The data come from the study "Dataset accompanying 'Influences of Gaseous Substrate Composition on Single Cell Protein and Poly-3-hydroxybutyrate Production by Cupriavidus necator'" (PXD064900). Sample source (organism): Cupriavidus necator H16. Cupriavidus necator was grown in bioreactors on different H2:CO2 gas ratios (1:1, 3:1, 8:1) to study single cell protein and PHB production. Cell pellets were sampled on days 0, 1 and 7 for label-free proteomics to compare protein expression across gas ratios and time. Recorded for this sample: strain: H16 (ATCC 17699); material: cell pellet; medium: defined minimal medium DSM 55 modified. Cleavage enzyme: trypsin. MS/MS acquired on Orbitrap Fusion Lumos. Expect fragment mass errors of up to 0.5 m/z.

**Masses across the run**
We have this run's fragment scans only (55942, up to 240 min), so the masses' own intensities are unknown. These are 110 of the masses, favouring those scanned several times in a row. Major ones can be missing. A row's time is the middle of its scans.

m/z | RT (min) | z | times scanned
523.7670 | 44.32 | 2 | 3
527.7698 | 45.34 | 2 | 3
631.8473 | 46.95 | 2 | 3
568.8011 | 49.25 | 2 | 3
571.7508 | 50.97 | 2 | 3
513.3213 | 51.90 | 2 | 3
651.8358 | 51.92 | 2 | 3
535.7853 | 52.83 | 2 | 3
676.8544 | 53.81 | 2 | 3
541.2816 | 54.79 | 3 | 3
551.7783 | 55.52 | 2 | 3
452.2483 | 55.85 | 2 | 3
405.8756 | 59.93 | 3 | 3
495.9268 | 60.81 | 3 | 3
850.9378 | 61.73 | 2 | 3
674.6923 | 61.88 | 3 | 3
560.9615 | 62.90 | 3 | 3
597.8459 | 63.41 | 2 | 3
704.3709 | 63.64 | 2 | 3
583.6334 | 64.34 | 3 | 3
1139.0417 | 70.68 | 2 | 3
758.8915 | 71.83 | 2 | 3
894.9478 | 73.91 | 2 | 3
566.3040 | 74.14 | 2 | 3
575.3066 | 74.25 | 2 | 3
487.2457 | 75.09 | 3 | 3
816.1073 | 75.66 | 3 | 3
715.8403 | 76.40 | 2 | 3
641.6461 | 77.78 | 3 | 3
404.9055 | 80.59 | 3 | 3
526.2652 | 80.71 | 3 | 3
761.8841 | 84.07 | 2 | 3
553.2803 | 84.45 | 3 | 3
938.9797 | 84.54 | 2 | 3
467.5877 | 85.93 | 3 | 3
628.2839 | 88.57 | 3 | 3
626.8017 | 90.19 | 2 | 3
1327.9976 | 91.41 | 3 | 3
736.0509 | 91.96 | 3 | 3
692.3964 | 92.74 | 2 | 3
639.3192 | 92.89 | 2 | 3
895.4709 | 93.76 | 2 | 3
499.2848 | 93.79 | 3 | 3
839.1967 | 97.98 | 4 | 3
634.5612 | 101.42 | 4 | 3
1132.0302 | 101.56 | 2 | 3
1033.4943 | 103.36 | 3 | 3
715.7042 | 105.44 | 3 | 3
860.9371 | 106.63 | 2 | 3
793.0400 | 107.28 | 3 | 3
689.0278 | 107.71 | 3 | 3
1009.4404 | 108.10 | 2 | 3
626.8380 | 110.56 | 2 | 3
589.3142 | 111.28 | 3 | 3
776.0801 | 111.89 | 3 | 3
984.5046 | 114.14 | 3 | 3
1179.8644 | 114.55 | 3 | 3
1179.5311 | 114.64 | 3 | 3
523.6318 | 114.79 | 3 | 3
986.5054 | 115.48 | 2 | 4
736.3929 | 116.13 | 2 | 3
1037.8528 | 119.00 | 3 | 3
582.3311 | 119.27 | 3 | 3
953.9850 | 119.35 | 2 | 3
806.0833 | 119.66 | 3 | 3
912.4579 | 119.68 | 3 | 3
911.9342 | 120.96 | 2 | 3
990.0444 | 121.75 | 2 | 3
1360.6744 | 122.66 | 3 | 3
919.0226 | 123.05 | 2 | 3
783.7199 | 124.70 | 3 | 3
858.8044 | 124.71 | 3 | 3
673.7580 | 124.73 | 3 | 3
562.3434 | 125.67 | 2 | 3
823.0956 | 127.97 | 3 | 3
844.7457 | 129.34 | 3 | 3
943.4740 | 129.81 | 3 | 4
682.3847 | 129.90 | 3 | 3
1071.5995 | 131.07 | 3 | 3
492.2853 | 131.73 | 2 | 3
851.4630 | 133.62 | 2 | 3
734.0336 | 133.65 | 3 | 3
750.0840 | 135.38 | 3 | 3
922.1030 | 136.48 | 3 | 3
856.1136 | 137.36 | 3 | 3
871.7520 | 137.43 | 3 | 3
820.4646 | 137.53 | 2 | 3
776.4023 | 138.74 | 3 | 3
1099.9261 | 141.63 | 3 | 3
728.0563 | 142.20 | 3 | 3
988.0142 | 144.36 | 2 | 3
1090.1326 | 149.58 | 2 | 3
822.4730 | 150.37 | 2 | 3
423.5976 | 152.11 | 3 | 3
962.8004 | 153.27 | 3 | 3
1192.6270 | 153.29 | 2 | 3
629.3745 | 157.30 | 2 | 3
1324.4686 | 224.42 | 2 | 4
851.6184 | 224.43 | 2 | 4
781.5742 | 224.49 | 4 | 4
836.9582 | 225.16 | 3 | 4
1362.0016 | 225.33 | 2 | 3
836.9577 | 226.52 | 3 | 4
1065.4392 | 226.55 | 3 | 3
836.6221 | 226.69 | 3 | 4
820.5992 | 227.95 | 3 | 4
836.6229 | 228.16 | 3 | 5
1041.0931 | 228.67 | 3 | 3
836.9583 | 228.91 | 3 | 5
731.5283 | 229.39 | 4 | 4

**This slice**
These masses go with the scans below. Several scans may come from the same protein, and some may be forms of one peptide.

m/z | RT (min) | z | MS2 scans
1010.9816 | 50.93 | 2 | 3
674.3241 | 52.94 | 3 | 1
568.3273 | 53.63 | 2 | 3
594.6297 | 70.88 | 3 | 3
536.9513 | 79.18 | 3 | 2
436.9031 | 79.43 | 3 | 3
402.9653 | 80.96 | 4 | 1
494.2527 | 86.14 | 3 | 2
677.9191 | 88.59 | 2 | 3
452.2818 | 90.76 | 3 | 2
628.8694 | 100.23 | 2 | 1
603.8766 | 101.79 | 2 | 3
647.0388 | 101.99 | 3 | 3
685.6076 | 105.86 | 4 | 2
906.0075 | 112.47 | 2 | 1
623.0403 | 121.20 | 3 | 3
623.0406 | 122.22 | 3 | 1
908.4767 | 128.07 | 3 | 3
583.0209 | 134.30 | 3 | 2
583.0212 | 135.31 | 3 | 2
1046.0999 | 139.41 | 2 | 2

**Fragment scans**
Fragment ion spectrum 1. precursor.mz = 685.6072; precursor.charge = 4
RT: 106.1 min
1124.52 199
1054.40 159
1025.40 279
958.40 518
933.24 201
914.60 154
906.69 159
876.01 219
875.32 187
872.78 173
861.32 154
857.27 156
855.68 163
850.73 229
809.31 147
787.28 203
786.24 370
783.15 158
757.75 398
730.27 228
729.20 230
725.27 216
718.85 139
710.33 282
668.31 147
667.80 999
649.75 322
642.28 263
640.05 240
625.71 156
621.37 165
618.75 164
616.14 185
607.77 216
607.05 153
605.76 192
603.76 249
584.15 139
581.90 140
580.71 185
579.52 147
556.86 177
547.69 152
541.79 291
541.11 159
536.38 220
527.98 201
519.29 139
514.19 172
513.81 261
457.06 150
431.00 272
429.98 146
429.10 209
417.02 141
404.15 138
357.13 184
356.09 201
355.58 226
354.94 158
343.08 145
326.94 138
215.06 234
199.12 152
Top candidate: AGVKPEQVSEVIM[+15.9949]GQVLTAGSGQNPAR (confidence 0.99)
Protein: Acetyl-CoA acetyltransferase (phaA, P14611)
Fragment assignments:
- 343.08: y3
- 457.06: y4
- 642.28: y6
- 729.20: y7
- 786.24: y8
- 857.27: y9
- 429.10: y9^2
- 958.40: y10
- 536.38: y11^2
- 649.75: y13^2
- 710.33: b7
- 355.58: b7^2
- 809.31: b8
- 1025.40: b10
- 1124.52: b11
- 1054.40: y11-17
- 787.28: y8 iso1

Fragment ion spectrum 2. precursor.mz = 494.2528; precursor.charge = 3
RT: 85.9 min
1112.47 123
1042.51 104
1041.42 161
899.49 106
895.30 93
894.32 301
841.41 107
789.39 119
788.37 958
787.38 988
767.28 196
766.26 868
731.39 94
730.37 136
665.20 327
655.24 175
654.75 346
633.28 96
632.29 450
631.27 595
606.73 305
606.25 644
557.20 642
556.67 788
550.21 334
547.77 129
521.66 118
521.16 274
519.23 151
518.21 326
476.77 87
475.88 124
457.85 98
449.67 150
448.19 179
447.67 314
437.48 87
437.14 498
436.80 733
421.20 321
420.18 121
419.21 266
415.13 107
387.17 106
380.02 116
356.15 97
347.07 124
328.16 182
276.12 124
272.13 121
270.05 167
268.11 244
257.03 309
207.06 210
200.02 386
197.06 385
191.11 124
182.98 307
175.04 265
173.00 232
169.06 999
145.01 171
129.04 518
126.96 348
Top candidate: GDPVAFKTDEFVR (confidence 0.99)
Protein: Acetyl-CoA acetyltransferase (phaA, P14611)
Fragment assignments:
- 175.04: y1
- 421.20: y3
- 550.21: y4
- 665.20: y5
- 766.26: y6
- 894.32: y7
- 447.67: y7^2
- 1041.42: y8
- 521.16: y8^2
- 1112.47: y9
- 556.67: y9^2
- 606.25: y10^2
- 654.75: y11^2
- 436.80: y11^3
- 173.00: b2
- 270.05: b3
- 547.77: y9-18^2
- 145.01: a2
- 767.28: y6 iso1
- 895.30: y7 iso1
- 1042.51: y8 iso1

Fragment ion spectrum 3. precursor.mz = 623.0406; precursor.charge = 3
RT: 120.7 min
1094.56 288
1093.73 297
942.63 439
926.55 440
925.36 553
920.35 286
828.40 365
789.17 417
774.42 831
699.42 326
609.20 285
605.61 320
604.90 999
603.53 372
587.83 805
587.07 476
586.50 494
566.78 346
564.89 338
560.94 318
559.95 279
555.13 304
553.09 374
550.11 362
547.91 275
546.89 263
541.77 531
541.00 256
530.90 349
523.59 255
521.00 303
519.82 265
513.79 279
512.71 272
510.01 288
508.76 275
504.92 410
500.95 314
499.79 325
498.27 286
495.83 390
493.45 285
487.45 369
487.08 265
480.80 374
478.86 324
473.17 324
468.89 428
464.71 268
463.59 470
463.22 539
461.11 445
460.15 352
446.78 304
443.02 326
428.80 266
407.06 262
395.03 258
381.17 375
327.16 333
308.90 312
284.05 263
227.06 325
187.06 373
Top candidate: FGGSLAKIPAPELGAVVIK (confidence 0.90)
Protein: Acetyl-CoA acetyltransferase (phaA, P14611)
Fragment assignments:
- 586.50: y6
- 699.42: y7
- 828.40: y8
- 925.36: y9
- 463.22: y9^2
- 1093.73: y11
- 555.13: y17^3
- 774.42: b8
- 942.63: b10

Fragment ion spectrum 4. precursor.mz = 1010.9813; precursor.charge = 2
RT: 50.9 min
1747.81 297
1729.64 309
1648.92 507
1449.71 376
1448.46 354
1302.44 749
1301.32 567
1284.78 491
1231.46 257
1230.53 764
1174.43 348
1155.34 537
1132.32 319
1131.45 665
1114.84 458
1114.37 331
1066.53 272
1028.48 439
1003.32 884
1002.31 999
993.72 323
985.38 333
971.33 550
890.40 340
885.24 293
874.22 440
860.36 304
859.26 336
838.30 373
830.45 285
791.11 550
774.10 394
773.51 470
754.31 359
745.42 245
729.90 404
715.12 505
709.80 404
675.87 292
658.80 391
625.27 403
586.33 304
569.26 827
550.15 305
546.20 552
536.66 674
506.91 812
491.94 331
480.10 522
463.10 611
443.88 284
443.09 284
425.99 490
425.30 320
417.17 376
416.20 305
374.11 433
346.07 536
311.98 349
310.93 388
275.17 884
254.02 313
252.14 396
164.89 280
Top candidate: EAQDEFAVGSQNKAEAAQK (confidence 0.99)
Protein: Acetyl-CoA acetyltransferase (phaA, P14611)
Fragment assignments:
- 275.17: y2
- 346.07: y3
- 417.17: y4
- 546.20: y5
- 745.42: y7
- 859.26: y8
- 1131.45: y11
- 1230.53: y12
- 1448.46: y14
- 791.11: b7
- 890.40: b8
- 425.99: b4-18
- 1132.32: y11 iso1
- 1231.46: y12 iso1

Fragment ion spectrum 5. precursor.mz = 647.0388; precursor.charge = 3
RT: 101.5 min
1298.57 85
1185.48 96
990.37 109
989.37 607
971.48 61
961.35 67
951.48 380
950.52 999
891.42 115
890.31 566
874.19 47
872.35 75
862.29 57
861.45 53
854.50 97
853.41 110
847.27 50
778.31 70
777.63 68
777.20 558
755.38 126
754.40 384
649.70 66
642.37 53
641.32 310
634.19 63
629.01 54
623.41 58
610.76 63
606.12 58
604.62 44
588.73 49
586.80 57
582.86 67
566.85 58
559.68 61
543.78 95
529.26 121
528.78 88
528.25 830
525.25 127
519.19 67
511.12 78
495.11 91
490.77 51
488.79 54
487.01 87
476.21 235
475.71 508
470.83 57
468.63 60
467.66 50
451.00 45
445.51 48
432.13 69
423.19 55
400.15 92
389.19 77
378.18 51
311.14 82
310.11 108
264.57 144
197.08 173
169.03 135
Top candidate: AGKFDEEIVPVLIPQRK (confidence 0.99)
Protein: Acetyl-CoA acetyltransferase (phaA, P14611)
Fragment assignments:
- 528.25: y4
- 264.57: y4^2
- 641.32: y5
- 754.40: y6
- 853.41: y7
- 950.52: y8
- 475.71: y8^2
- 525.25: y9^2
- 519.19: b5
- 777.20: b7
- 389.19: b7^2
- 890.31: b8
- 989.37: b9
- 495.11: b9^2
- 543.78: b10^2
- 1185.48: b11
- 1298.57: b12
- 649.70: b12^2
- 511.12: y4-17
- 872.35: b8-18
- 642.37: y5 iso1
- 755.38: y6 iso1
- 891.42: b8 iso1
- 951.48: y8 iso1
- 990.37: b9 iso1

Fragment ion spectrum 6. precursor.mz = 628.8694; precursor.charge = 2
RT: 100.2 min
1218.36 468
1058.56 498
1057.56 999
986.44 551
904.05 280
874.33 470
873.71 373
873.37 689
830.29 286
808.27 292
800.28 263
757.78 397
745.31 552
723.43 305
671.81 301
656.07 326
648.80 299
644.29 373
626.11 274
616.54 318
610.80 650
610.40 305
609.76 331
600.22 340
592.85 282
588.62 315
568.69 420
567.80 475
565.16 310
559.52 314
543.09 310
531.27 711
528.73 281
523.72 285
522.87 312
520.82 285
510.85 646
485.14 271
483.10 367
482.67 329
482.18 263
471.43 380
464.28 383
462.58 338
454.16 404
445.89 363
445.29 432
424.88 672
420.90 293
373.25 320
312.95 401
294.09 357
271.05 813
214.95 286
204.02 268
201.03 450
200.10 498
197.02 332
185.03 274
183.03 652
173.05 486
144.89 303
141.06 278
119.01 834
Top candidate: AQALQTLGSVLR (confidence 0.98)
Protein: Type II secretion system protein GspD (gspD, A0AAE6DHP2)
Fragment assignments:
- 531.27: y5
- 644.29: y6
- 745.31: y7
- 373.25: y7^2
- 873.37: y8
- 986.44: y9
- 1057.56: y10
- 200.10: b2
- 271.05: b3
- 183.03: b2-17
- 1058.56: y10 iso1

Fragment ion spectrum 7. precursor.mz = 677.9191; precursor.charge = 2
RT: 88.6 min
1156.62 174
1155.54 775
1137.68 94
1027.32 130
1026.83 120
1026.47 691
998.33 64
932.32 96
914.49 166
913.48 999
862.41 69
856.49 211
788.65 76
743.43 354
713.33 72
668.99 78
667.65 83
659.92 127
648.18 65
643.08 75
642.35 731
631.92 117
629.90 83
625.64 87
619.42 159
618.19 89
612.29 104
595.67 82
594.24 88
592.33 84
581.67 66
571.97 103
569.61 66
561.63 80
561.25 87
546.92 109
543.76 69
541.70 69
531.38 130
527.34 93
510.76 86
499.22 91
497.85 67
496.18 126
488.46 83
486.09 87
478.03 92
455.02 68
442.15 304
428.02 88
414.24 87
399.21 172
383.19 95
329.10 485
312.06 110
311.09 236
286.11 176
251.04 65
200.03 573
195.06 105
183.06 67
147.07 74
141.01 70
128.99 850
Top candidate: AKELGLTPLATIK (confidence 0.99)
Protein: Acetyl-CoA acetyltransferase (phaA, P14611)
Fragment assignments:
- 147.07: y1
- 642.35: y6
- 743.43: y7
- 856.49: y8
- 913.48: y9
- 1026.47: y10
- 1155.54: y11
- 200.03: b2
- 329.10: b3
- 442.15: b4
- 499.22: b5
- 612.29: b6
- 713.33: b7
- 497.85: b10^2
- 128.99: y1-18
- 527.34: y5-18
- 183.06: b2-17
- 311.09: b3-18
- 594.24: b6-18
- 414.24: a4 or y4-18
- 668.99: precursor-18^2
- 914.49: y9 iso1
- 1156.62: y11 iso1

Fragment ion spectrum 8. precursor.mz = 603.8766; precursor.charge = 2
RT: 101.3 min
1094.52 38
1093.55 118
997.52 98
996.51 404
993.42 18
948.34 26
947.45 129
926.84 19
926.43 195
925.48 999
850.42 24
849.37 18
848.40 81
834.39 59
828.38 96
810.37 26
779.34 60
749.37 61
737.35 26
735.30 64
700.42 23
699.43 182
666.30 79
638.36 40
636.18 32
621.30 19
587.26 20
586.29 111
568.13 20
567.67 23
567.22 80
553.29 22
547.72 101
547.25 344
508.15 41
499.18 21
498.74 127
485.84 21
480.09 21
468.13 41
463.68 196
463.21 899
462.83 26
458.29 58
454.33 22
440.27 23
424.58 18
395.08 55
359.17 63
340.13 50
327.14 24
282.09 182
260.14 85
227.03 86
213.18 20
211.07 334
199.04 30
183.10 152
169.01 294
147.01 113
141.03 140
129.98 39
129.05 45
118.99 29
Compared with scan 3, the neutral mass is about 660.36 Da lighter. The peaks in common include scan 3's y6, y7, y8, y9, y9^2 and y11. Moved by the same mass: that scan's b10 to 282.09 (b3 here).
Top candidate: IPAPELGAVVIK (confidence 0.99)
Protein: Acetyl-CoA acetyltransferase (phaA, P14611)
Fragment assignments:
- 147.01: y1
- 260.14: y2
- 359.17: y3
- 458.29: y4
- 586.29: y6
- 699.43: y7
- 828.38: y8
- 925.48: y9
- 463.21: y9^2
- 996.51: y10
- 498.74: y10^2
- 1093.55: y11
- 547.25: y11^2
- 211.07: b2
- 282.09: b3
- 508.15: b5
- 621.30: b6
- 749.37: b8
- 848.40: b9
- 947.45: b10
- 129.05: y1-18
- 440.27: y4-18
- 810.37: y8-18
- 183.10: a2
- 587.26: y6 iso1
- 700.42: y7 iso1
- 849.37: b9 iso1
- 926.43: y9 iso1
- 948.34: b10 iso1
- 997.52: y10 iso1
- 1094.52: y11 iso1

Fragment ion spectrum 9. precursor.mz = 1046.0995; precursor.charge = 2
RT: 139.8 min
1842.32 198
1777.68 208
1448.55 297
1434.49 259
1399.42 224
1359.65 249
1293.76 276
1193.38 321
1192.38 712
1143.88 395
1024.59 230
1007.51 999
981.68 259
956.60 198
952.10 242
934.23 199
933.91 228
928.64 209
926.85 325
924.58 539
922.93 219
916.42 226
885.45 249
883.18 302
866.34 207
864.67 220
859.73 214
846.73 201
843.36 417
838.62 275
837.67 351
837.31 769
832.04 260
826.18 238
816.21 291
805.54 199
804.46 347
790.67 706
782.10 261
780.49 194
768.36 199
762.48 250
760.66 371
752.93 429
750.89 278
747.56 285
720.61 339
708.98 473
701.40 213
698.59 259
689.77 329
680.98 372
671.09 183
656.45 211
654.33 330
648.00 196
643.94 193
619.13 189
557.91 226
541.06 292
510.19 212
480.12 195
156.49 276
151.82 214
Top candidate: SIIGTQSLVNAGIPNPVAALR (confidence 0.35)
Protein: Rhodanese-related sulfurtransferase (H16_B1862, Q0K030), if the peptide is right
Fragment assignments:
- 837.31: y8
- 1007.51: y10
- 1192.38: y12
- 1777.68: y18
- 1448.55: b15-17
- 1193.38: y12 iso1

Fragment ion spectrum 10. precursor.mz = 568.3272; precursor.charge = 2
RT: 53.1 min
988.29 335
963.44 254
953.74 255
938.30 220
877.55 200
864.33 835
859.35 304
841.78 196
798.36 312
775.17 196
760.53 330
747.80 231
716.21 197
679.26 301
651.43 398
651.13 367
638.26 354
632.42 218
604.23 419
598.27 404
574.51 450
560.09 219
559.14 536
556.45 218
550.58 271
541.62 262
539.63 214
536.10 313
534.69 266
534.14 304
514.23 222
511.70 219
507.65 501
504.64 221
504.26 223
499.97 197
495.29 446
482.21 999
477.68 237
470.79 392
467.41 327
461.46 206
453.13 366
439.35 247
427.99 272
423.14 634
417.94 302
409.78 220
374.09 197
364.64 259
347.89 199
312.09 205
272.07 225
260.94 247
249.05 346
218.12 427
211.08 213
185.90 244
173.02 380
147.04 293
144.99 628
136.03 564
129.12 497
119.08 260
Top candidate: TAVGKFGGSLAK (confidence 0.99)
Protein: Acetyl-CoA acetyltransferase (phaA, P14611)
Fragment assignments:
- 147.04: y1
- 218.12: y2
- 679.26: y7
- 864.33: y9
- 963.44: y10
- 482.21: y10^2
- 173.02: b2
- 272.07: b3
- 604.23: b6
- 129.12: y1-18
- 514.23: y6-18
- 439.35: b5-18
- 144.99: a2
- 559.14: precursor-18^2

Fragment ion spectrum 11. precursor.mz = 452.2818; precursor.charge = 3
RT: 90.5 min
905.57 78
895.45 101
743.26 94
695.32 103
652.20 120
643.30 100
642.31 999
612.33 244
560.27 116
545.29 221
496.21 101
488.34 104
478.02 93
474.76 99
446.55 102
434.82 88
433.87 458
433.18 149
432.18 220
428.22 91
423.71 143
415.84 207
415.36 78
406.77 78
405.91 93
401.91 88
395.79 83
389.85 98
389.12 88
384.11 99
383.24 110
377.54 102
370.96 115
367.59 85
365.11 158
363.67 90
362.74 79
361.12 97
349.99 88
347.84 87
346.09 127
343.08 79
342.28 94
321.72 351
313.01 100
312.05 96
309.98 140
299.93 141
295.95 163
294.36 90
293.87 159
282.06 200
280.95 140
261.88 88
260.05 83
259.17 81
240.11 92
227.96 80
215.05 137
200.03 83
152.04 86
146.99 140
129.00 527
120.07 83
The same neutral mass as scan 7, in a different charge state, but 2 min later. Recurring here: that scan's b2, b6 and y1.
Top candidate: AKELGLTPLATIK (confidence 0.99)
Protein: Acetyl-CoA acetyltransferase (phaA, P14611)
Fragment assignments:
- 146.99: y1
- 260.05: y2
- 361.12: y3
- 432.18: y4
- 545.29: y5
- 321.72: y6^2
- 200.03: b2
- 612.33: b6
- 405.91: b8^2
- 129.00: y1-18
- 312.05: b3-17
- 695.32: b7-18
- 905.57: b9-18
- 642.31: y6 or y12^2

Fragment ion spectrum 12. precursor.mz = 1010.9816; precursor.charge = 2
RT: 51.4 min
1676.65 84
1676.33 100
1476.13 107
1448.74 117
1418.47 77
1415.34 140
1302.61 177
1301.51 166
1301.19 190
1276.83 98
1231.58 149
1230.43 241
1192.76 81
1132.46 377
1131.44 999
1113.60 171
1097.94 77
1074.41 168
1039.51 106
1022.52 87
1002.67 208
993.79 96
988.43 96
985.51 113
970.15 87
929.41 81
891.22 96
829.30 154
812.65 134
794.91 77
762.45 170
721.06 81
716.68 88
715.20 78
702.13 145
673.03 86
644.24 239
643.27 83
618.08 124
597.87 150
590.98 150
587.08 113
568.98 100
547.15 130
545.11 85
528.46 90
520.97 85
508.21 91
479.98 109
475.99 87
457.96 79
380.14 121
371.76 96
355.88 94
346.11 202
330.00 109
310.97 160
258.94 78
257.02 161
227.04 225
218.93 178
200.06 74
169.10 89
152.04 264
The same precursor as scan 4. Recurring here: that scan's y3, y11, y12 and y14.
Top candidate: EAQDEFAVGSQNKAEAAQK (confidence 0.90)
Protein: Acetyl-CoA acetyltransferase (phaA, P14611)
Fragment assignments:
- 346.11: y3
- 1074.41: y10
- 1131.44: y11
- 1230.43: y12
- 1301.51: y13
- 1448.74: y14
- 257.02: y2-18
- 310.97: b3-18
- 702.13: b6-18
- 545.11: a5
- 1132.46: y11 iso1
- 1231.58: y12 iso1

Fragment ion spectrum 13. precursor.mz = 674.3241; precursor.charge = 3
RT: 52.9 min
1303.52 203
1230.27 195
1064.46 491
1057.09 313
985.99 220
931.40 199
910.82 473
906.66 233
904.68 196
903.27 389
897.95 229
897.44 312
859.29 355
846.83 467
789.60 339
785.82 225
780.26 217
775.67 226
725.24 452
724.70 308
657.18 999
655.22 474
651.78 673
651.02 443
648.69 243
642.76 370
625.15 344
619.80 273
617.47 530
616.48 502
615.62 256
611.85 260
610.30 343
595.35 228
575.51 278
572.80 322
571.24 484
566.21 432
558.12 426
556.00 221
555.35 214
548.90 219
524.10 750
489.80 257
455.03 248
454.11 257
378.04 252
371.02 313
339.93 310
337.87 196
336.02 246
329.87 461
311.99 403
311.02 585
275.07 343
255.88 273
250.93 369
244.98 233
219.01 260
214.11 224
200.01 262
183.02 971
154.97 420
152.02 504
Top candidate: EAQDEFAVGSQNKAEAAQK (confidence 0.99)
Protein: Acetyl-CoA acetyltransferase (phaA, P14611)
Fragment assignments:
- 275.07: y2
- 617.47: y6
- 859.29: y8
- 329.87: y9^3
- 566.21: y11^2
- 378.04: y11^3
- 615.62: y12^2
- 651.78: y13^2
- 725.24: y14^2
- 789.60: y15^2
- 846.83: y16^2
- 910.82: y17^2
- 555.35: b5-18
- 572.80: b11-18^2

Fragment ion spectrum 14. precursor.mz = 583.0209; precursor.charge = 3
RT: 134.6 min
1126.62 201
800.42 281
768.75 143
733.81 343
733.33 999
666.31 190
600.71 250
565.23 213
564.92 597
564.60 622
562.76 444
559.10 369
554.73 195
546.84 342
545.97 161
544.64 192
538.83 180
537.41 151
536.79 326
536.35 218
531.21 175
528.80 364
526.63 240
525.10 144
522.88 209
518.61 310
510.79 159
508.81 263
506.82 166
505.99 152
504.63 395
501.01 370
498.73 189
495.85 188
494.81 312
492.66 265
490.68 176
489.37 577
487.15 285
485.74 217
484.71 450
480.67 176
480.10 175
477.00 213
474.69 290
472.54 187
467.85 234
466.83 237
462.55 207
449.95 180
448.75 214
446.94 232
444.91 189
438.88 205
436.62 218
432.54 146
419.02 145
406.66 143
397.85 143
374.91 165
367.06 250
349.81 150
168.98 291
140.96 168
Compared with scan 8, the neutral mass is about 540.30 Da heavier. Moved by the same mass, divided by the ion's charge: scan 8's y2 to 800.42 (y7 here), y6 to 1126.62 (y11 here), y9^2 to 733.33 (y14^2 here).
Top candidate: IPAPELGAVVIKAALER (confidence 0.90)
Protein: Acetyl-CoA acetyltransferase (phaA, P14611)
Fragment assignments:
- 559.10: y5
- 800.42: y7
- 1126.62: y11
- 733.33: y14^2
- 489.37: y14^3
- 474.69: b10^2
- 531.21: b11^2
- 666.31: b14^2

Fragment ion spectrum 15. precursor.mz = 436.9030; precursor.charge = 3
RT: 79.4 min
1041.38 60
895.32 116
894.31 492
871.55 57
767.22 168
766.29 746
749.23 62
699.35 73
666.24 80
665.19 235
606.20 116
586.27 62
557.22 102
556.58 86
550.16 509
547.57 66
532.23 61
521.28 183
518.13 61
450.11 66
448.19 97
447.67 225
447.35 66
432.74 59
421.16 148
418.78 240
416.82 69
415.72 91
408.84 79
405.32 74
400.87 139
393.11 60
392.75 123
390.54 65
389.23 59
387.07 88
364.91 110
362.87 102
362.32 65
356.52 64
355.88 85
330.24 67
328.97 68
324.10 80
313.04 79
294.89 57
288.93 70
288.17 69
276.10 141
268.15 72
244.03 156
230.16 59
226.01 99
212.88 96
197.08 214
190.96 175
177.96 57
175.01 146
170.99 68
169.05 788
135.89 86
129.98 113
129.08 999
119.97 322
Compared with scan 2, this peptide measures about 172.05 Da lighter. Shared peaks include that scan's y4, y5, y6, y7, y7^2, y8, y8^2 and y10^2.
Top candidate: PVAFKTDEFVR (confidence 0.99)
Protein: Acetyl-CoA acetyltransferase (phaA, P14611)
Fragment assignments:
- 175.01: y1
- 421.16: y3
- 550.16: y4
- 276.10: y4^2
- 665.19: y5
- 766.29: y6
- 894.31: y7
- 447.67: y7^2
- 1041.38: y8
- 521.28: y8^2
- 557.22: y9^2
- 606.20: y10^2
- 197.08: b2
- 268.15: b3
- 518.13: b9^2
- 532.23: y4-18
- 324.10: y5-18^2
- 749.23: y6-17
- 169.05: a2
- 119.97: immonium F
- 666.24: y5 iso1
- 767.22: y6 iso1
- 895.32: y7 iso1

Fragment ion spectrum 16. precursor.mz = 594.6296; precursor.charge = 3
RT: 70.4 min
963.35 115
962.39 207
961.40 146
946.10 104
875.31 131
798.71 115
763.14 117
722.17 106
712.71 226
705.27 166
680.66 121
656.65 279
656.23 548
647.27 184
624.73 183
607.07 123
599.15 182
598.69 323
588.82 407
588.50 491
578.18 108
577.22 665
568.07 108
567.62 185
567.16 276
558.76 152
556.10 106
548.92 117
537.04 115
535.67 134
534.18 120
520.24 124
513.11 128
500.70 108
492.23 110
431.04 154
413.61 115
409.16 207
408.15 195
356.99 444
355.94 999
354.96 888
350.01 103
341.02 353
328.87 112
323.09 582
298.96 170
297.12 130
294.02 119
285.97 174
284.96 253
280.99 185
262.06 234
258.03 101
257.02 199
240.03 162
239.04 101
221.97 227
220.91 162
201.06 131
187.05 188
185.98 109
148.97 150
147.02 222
Top candidate: QGATLDSM[+15.9949]SGLKPAFDK (confidence 0.99)
Protein: Acetyl-CoA acetyltransferase (phaA, P14611)
Fragment assignments:
- 147.02: y1
- 262.06: y2
- 409.16: y3
- 577.22: y5
- 705.27: y6
- 962.39: y9
- 598.69: y11^2
- 656.23: y12^2
- 712.71: y13^2
- 185.98: b2
- 257.02: b3
- 239.04: b3-18
- 240.03: b3-17
- 341.02: b4-17
- 588.50: precursor-18^3
- 578.18: y5 iso1
- 963.35: y9 iso1

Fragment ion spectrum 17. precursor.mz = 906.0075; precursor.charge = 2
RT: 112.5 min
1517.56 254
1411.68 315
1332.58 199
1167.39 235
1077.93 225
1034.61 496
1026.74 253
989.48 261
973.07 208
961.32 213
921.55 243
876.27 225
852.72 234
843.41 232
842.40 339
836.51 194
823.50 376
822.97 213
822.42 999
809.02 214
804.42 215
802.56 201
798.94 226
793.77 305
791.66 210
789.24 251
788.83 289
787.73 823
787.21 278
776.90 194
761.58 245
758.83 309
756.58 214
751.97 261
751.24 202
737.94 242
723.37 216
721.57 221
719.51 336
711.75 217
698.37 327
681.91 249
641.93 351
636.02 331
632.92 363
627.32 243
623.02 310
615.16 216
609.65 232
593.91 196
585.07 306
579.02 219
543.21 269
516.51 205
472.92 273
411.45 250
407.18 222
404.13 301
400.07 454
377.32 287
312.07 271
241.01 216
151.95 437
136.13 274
Compared with scan 5, the neutral mass is about 128.09 Da lighter. The peaks in common include that scan's b9. Shifted by that mass: that scan's y4 to 400.07 (y3 here), y8 to 822.42 (y7 here).
Top candidate: AGKFDEEIVPVLIPQR (confidence 0.90)
Protein: Acetyl-CoA acetyltransferase (phaA, P14611)
Fragment assignments:
- 400.07: y3
- 822.42: y7
- 921.55: y8
- 1034.61: y9
- 842.40: y14^2
- 404.13: b4
- 989.48: b9
- 1411.68: b13
- 804.42: y7-18

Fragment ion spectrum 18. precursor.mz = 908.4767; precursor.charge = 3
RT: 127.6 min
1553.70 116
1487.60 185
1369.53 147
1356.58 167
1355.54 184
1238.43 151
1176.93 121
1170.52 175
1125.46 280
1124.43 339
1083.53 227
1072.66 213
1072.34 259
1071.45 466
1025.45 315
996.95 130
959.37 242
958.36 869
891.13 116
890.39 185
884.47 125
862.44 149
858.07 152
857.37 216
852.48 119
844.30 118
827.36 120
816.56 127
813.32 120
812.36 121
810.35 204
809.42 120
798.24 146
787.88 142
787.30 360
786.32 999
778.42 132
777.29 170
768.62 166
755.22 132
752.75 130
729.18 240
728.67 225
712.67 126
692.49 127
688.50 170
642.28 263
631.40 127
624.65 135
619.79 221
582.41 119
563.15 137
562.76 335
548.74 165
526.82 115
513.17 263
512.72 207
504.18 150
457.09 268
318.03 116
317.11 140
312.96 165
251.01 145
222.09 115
Compared with scan 1, the neutral mass is about 15.99 Da lighter. Shared peaks include scan 1's b10, b11, y4, y6, y7, y8, y9 and y10.
Top candidate: AGVKPEQVSEVIMGQVLTAGSGQNPAR (confidence 0.99)
Protein: Acetyl-CoA acetyltransferase (phaA, P14611)
Fragment assignments:
- 457.09: y4
- 642.28: y6
- 729.18: y7
- 786.32: y8
- 857.37: y9
- 958.36: y10
- 1071.45: y11
- 1170.52: y12
- 1355.54: y14
- 809.42: b8
- 1025.45: b10
- 513.17: b10^2
- 1124.43: b11
- 562.76: b11^2
- 619.79: b12^2
- 1553.70: b15
- 777.29: b15^2
- 787.30: y8 iso1
- 959.37: y10 iso1
- 1072.34: y11 iso1
- 1125.46: b11 iso1
- 1356.58: y14 iso1

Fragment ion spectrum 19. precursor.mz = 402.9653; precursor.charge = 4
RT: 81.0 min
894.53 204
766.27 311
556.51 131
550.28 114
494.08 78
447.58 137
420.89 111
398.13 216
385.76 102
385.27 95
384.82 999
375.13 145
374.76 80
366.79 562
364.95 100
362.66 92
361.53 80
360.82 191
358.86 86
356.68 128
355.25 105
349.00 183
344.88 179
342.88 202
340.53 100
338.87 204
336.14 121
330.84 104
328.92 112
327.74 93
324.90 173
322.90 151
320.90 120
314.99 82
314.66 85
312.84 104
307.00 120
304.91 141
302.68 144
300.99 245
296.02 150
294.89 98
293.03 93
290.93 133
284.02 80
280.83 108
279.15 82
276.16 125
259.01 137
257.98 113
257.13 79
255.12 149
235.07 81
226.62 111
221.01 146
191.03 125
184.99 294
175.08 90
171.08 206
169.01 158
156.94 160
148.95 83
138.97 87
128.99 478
Against scan 2, the neutral mass is about 128.10 Da heavier. Shared peaks include scan 2's y1, y4, y6, y7 and y7^2. Shifted by that mass: that scan's b2 to 300.99 (b3 here), b3 to 398.13 (b4 here).
Top candidate: KGDPVAFKTDEFVR (confidence 0.99)
Protein: Acetyl-CoA acetyltransferase (phaA, P14611)
Fragment assignments:
- 175.08: y1
- 550.28: y4
- 766.27: y6
- 894.53: y7
- 447.58: y7^2
- 494.08: y13^3
- 300.99: b3
- 398.13: b4
- 257.13: y2-17
- 169.01: b2-17
- 284.02: b3-17

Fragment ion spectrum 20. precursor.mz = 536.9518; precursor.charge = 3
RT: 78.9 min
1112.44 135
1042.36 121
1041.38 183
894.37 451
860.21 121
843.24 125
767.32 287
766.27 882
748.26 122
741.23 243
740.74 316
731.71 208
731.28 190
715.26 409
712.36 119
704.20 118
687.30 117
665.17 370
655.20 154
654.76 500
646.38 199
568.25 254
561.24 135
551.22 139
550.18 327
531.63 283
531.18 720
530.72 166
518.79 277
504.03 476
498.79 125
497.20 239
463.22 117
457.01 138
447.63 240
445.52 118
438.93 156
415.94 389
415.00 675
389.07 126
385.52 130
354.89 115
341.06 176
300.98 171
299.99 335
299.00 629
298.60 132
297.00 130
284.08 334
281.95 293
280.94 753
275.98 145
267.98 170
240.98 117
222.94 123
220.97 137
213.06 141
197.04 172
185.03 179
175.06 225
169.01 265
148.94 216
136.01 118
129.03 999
Same neutral mass as scan 19, in a different charge state, but 2 min earlier. The peaks in common include scan 19's y1, y4, y6, y7 and y7^2.
Top candidate: KGDPVAFKTDEFVR (confidence 0.99)
Protein: Acetyl-CoA acetyltransferase (phaA, P14611)
Fragment assignments:
- 175.06: y1
- 550.18: y4
- 665.17: y5
- 766.27: y6
- 894.37: y7
- 447.63: y7^2
- 299.00: y7^3
- 1041.38: y8
- 1112.44: y9
- 654.76: y11^2
- 712.36: y12^2
- 740.74: y13^2
- 497.20: b5
- 568.25: b6
- 715.26: b7
- 843.24: b8
- 748.26: y6-18
- 169.01: b2-17
- 284.08: b3-17
- 531.18: precursor-18^3
- 767.32: y6 iso1
- 1042.36: y8 iso1

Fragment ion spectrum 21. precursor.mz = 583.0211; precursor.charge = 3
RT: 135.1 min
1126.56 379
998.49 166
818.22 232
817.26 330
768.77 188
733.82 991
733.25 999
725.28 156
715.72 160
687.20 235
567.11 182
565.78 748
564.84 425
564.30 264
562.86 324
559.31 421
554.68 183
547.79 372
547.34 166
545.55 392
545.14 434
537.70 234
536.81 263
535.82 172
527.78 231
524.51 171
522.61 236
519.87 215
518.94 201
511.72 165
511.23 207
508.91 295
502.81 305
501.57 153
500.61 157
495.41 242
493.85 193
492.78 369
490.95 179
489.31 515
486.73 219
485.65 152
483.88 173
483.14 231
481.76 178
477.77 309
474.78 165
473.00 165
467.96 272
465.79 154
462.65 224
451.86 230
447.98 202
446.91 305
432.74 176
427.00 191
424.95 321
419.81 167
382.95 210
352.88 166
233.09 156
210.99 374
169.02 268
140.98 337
Same precursor as scan 14. Shared peaks include scan 14's y5, y11, y14^2 and y14^3.
Top candidate: IPAPELGAVVIKAALER (confidence 0.99)
Protein: Acetyl-CoA acetyltransferase (phaA, P14611)
Fragment assignments:
- 559.31: y5
- 687.20: y6
- 998.49: y9
- 535.82: y10^2
- 1126.56: y11
- 564.30: y11^2
- 733.25: y14^2
- 489.31: y14^3
- 768.77: y15^2
- 817.26: y16^2
- 545.55: y16^3
- 210.99: b2
- 424.95: b9^2

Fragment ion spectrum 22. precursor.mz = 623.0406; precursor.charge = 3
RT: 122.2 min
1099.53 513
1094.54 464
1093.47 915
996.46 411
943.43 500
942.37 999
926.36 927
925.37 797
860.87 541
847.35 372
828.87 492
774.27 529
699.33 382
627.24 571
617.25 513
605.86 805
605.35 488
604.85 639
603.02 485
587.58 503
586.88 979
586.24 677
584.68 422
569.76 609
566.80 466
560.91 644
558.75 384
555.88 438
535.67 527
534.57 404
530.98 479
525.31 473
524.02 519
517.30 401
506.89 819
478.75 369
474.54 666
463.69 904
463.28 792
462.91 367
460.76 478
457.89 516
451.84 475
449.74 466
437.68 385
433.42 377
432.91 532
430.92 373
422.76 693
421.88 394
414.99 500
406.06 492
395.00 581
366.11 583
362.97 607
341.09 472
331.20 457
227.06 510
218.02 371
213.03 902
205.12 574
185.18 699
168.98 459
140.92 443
The same precursor as scan 3, but 2 min later. Shared peaks include that scan's b8, b10, y6, y7, y9, y9^2 and y11.
Top candidate: FGGSLAKIPAPELGAVVIK (confidence 0.99)
Protein: Acetyl-CoA acetyltransferase (phaA, P14611)
Fragment assignments:
- 586.24: y6
- 699.33: y7
- 925.37: y9
- 463.69: y9^2
- 996.46: y10
- 1093.47: y11
- 331.20: b7^2
- 774.27: b8
- 942.37: b10
- 584.68: b12^2
- 341.09: y3-18
- 860.87: b18^2 or y18^2
- 943.43: b10 iso1
- 1094.54: y11 iso1

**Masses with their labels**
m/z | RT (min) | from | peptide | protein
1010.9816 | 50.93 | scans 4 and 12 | EAQDEFAVGSQNKAEAAQK | phaA
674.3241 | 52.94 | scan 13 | EAQDEFAVGSQNKAEAAQK | phaA
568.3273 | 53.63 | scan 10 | TAVGKFGGSLAK | phaA
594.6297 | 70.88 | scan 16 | QGATLDSM[+15.9949]SGLKPAFDK | phaA
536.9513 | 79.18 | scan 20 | KGDPVAFKTDEFVR | phaA
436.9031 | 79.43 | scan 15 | PVAFKTDEFVR | phaA
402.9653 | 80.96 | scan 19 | KGDPVAFKTDEFVR | phaA
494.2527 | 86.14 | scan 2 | GDPVAFKTDEFVR | phaA
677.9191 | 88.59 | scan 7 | AKELGLTPLATIK | phaA
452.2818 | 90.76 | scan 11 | AKELGLTPLATIK | phaA
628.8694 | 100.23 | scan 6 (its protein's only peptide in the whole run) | AQALQTLGSVLR | gspD (rests on one peptide)
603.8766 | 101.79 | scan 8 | IPAPELGAVVIK | phaA
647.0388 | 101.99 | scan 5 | AGKFDEEIVPVLIPQRK | phaA
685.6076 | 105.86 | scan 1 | AGVKPEQVSEVIM[+15.9949]GQVLTAGSGQNPAR | phaA
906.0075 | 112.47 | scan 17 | AGKFDEEIVPVLIPQR | phaA
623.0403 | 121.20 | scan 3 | FGGSLAKIPAPELGAVVIK | phaA
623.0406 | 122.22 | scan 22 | FGGSLAKIPAPELGAVVIK | phaA
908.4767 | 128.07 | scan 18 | AGVKPEQVSEVIMGQVLTAGSGQNPAR | phaA
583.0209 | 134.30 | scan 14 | IPAPELGAVVIKAALER | phaA
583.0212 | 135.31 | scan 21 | IPAPELGAVVIKAALER | phaA
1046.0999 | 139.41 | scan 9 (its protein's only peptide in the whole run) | SIIGTQSLVNAGIPNPVAALR (only a guess) | Rhodanese-related sulfurtransferase (Q0K030), if the peptide is right (rests on one peptide)

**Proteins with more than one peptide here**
- Scans 1, 2, 3, 4, 5, 7, 8, 10, 11, 12, 13, 14, 15, 16, 17, 18, 19, 20, 21 and 22: 13 peptides of Acetyl-CoA acetyltransferase (phaA, P14611). These scans cover residues 12-67, 173-238 and 265-277 of its 393 residues.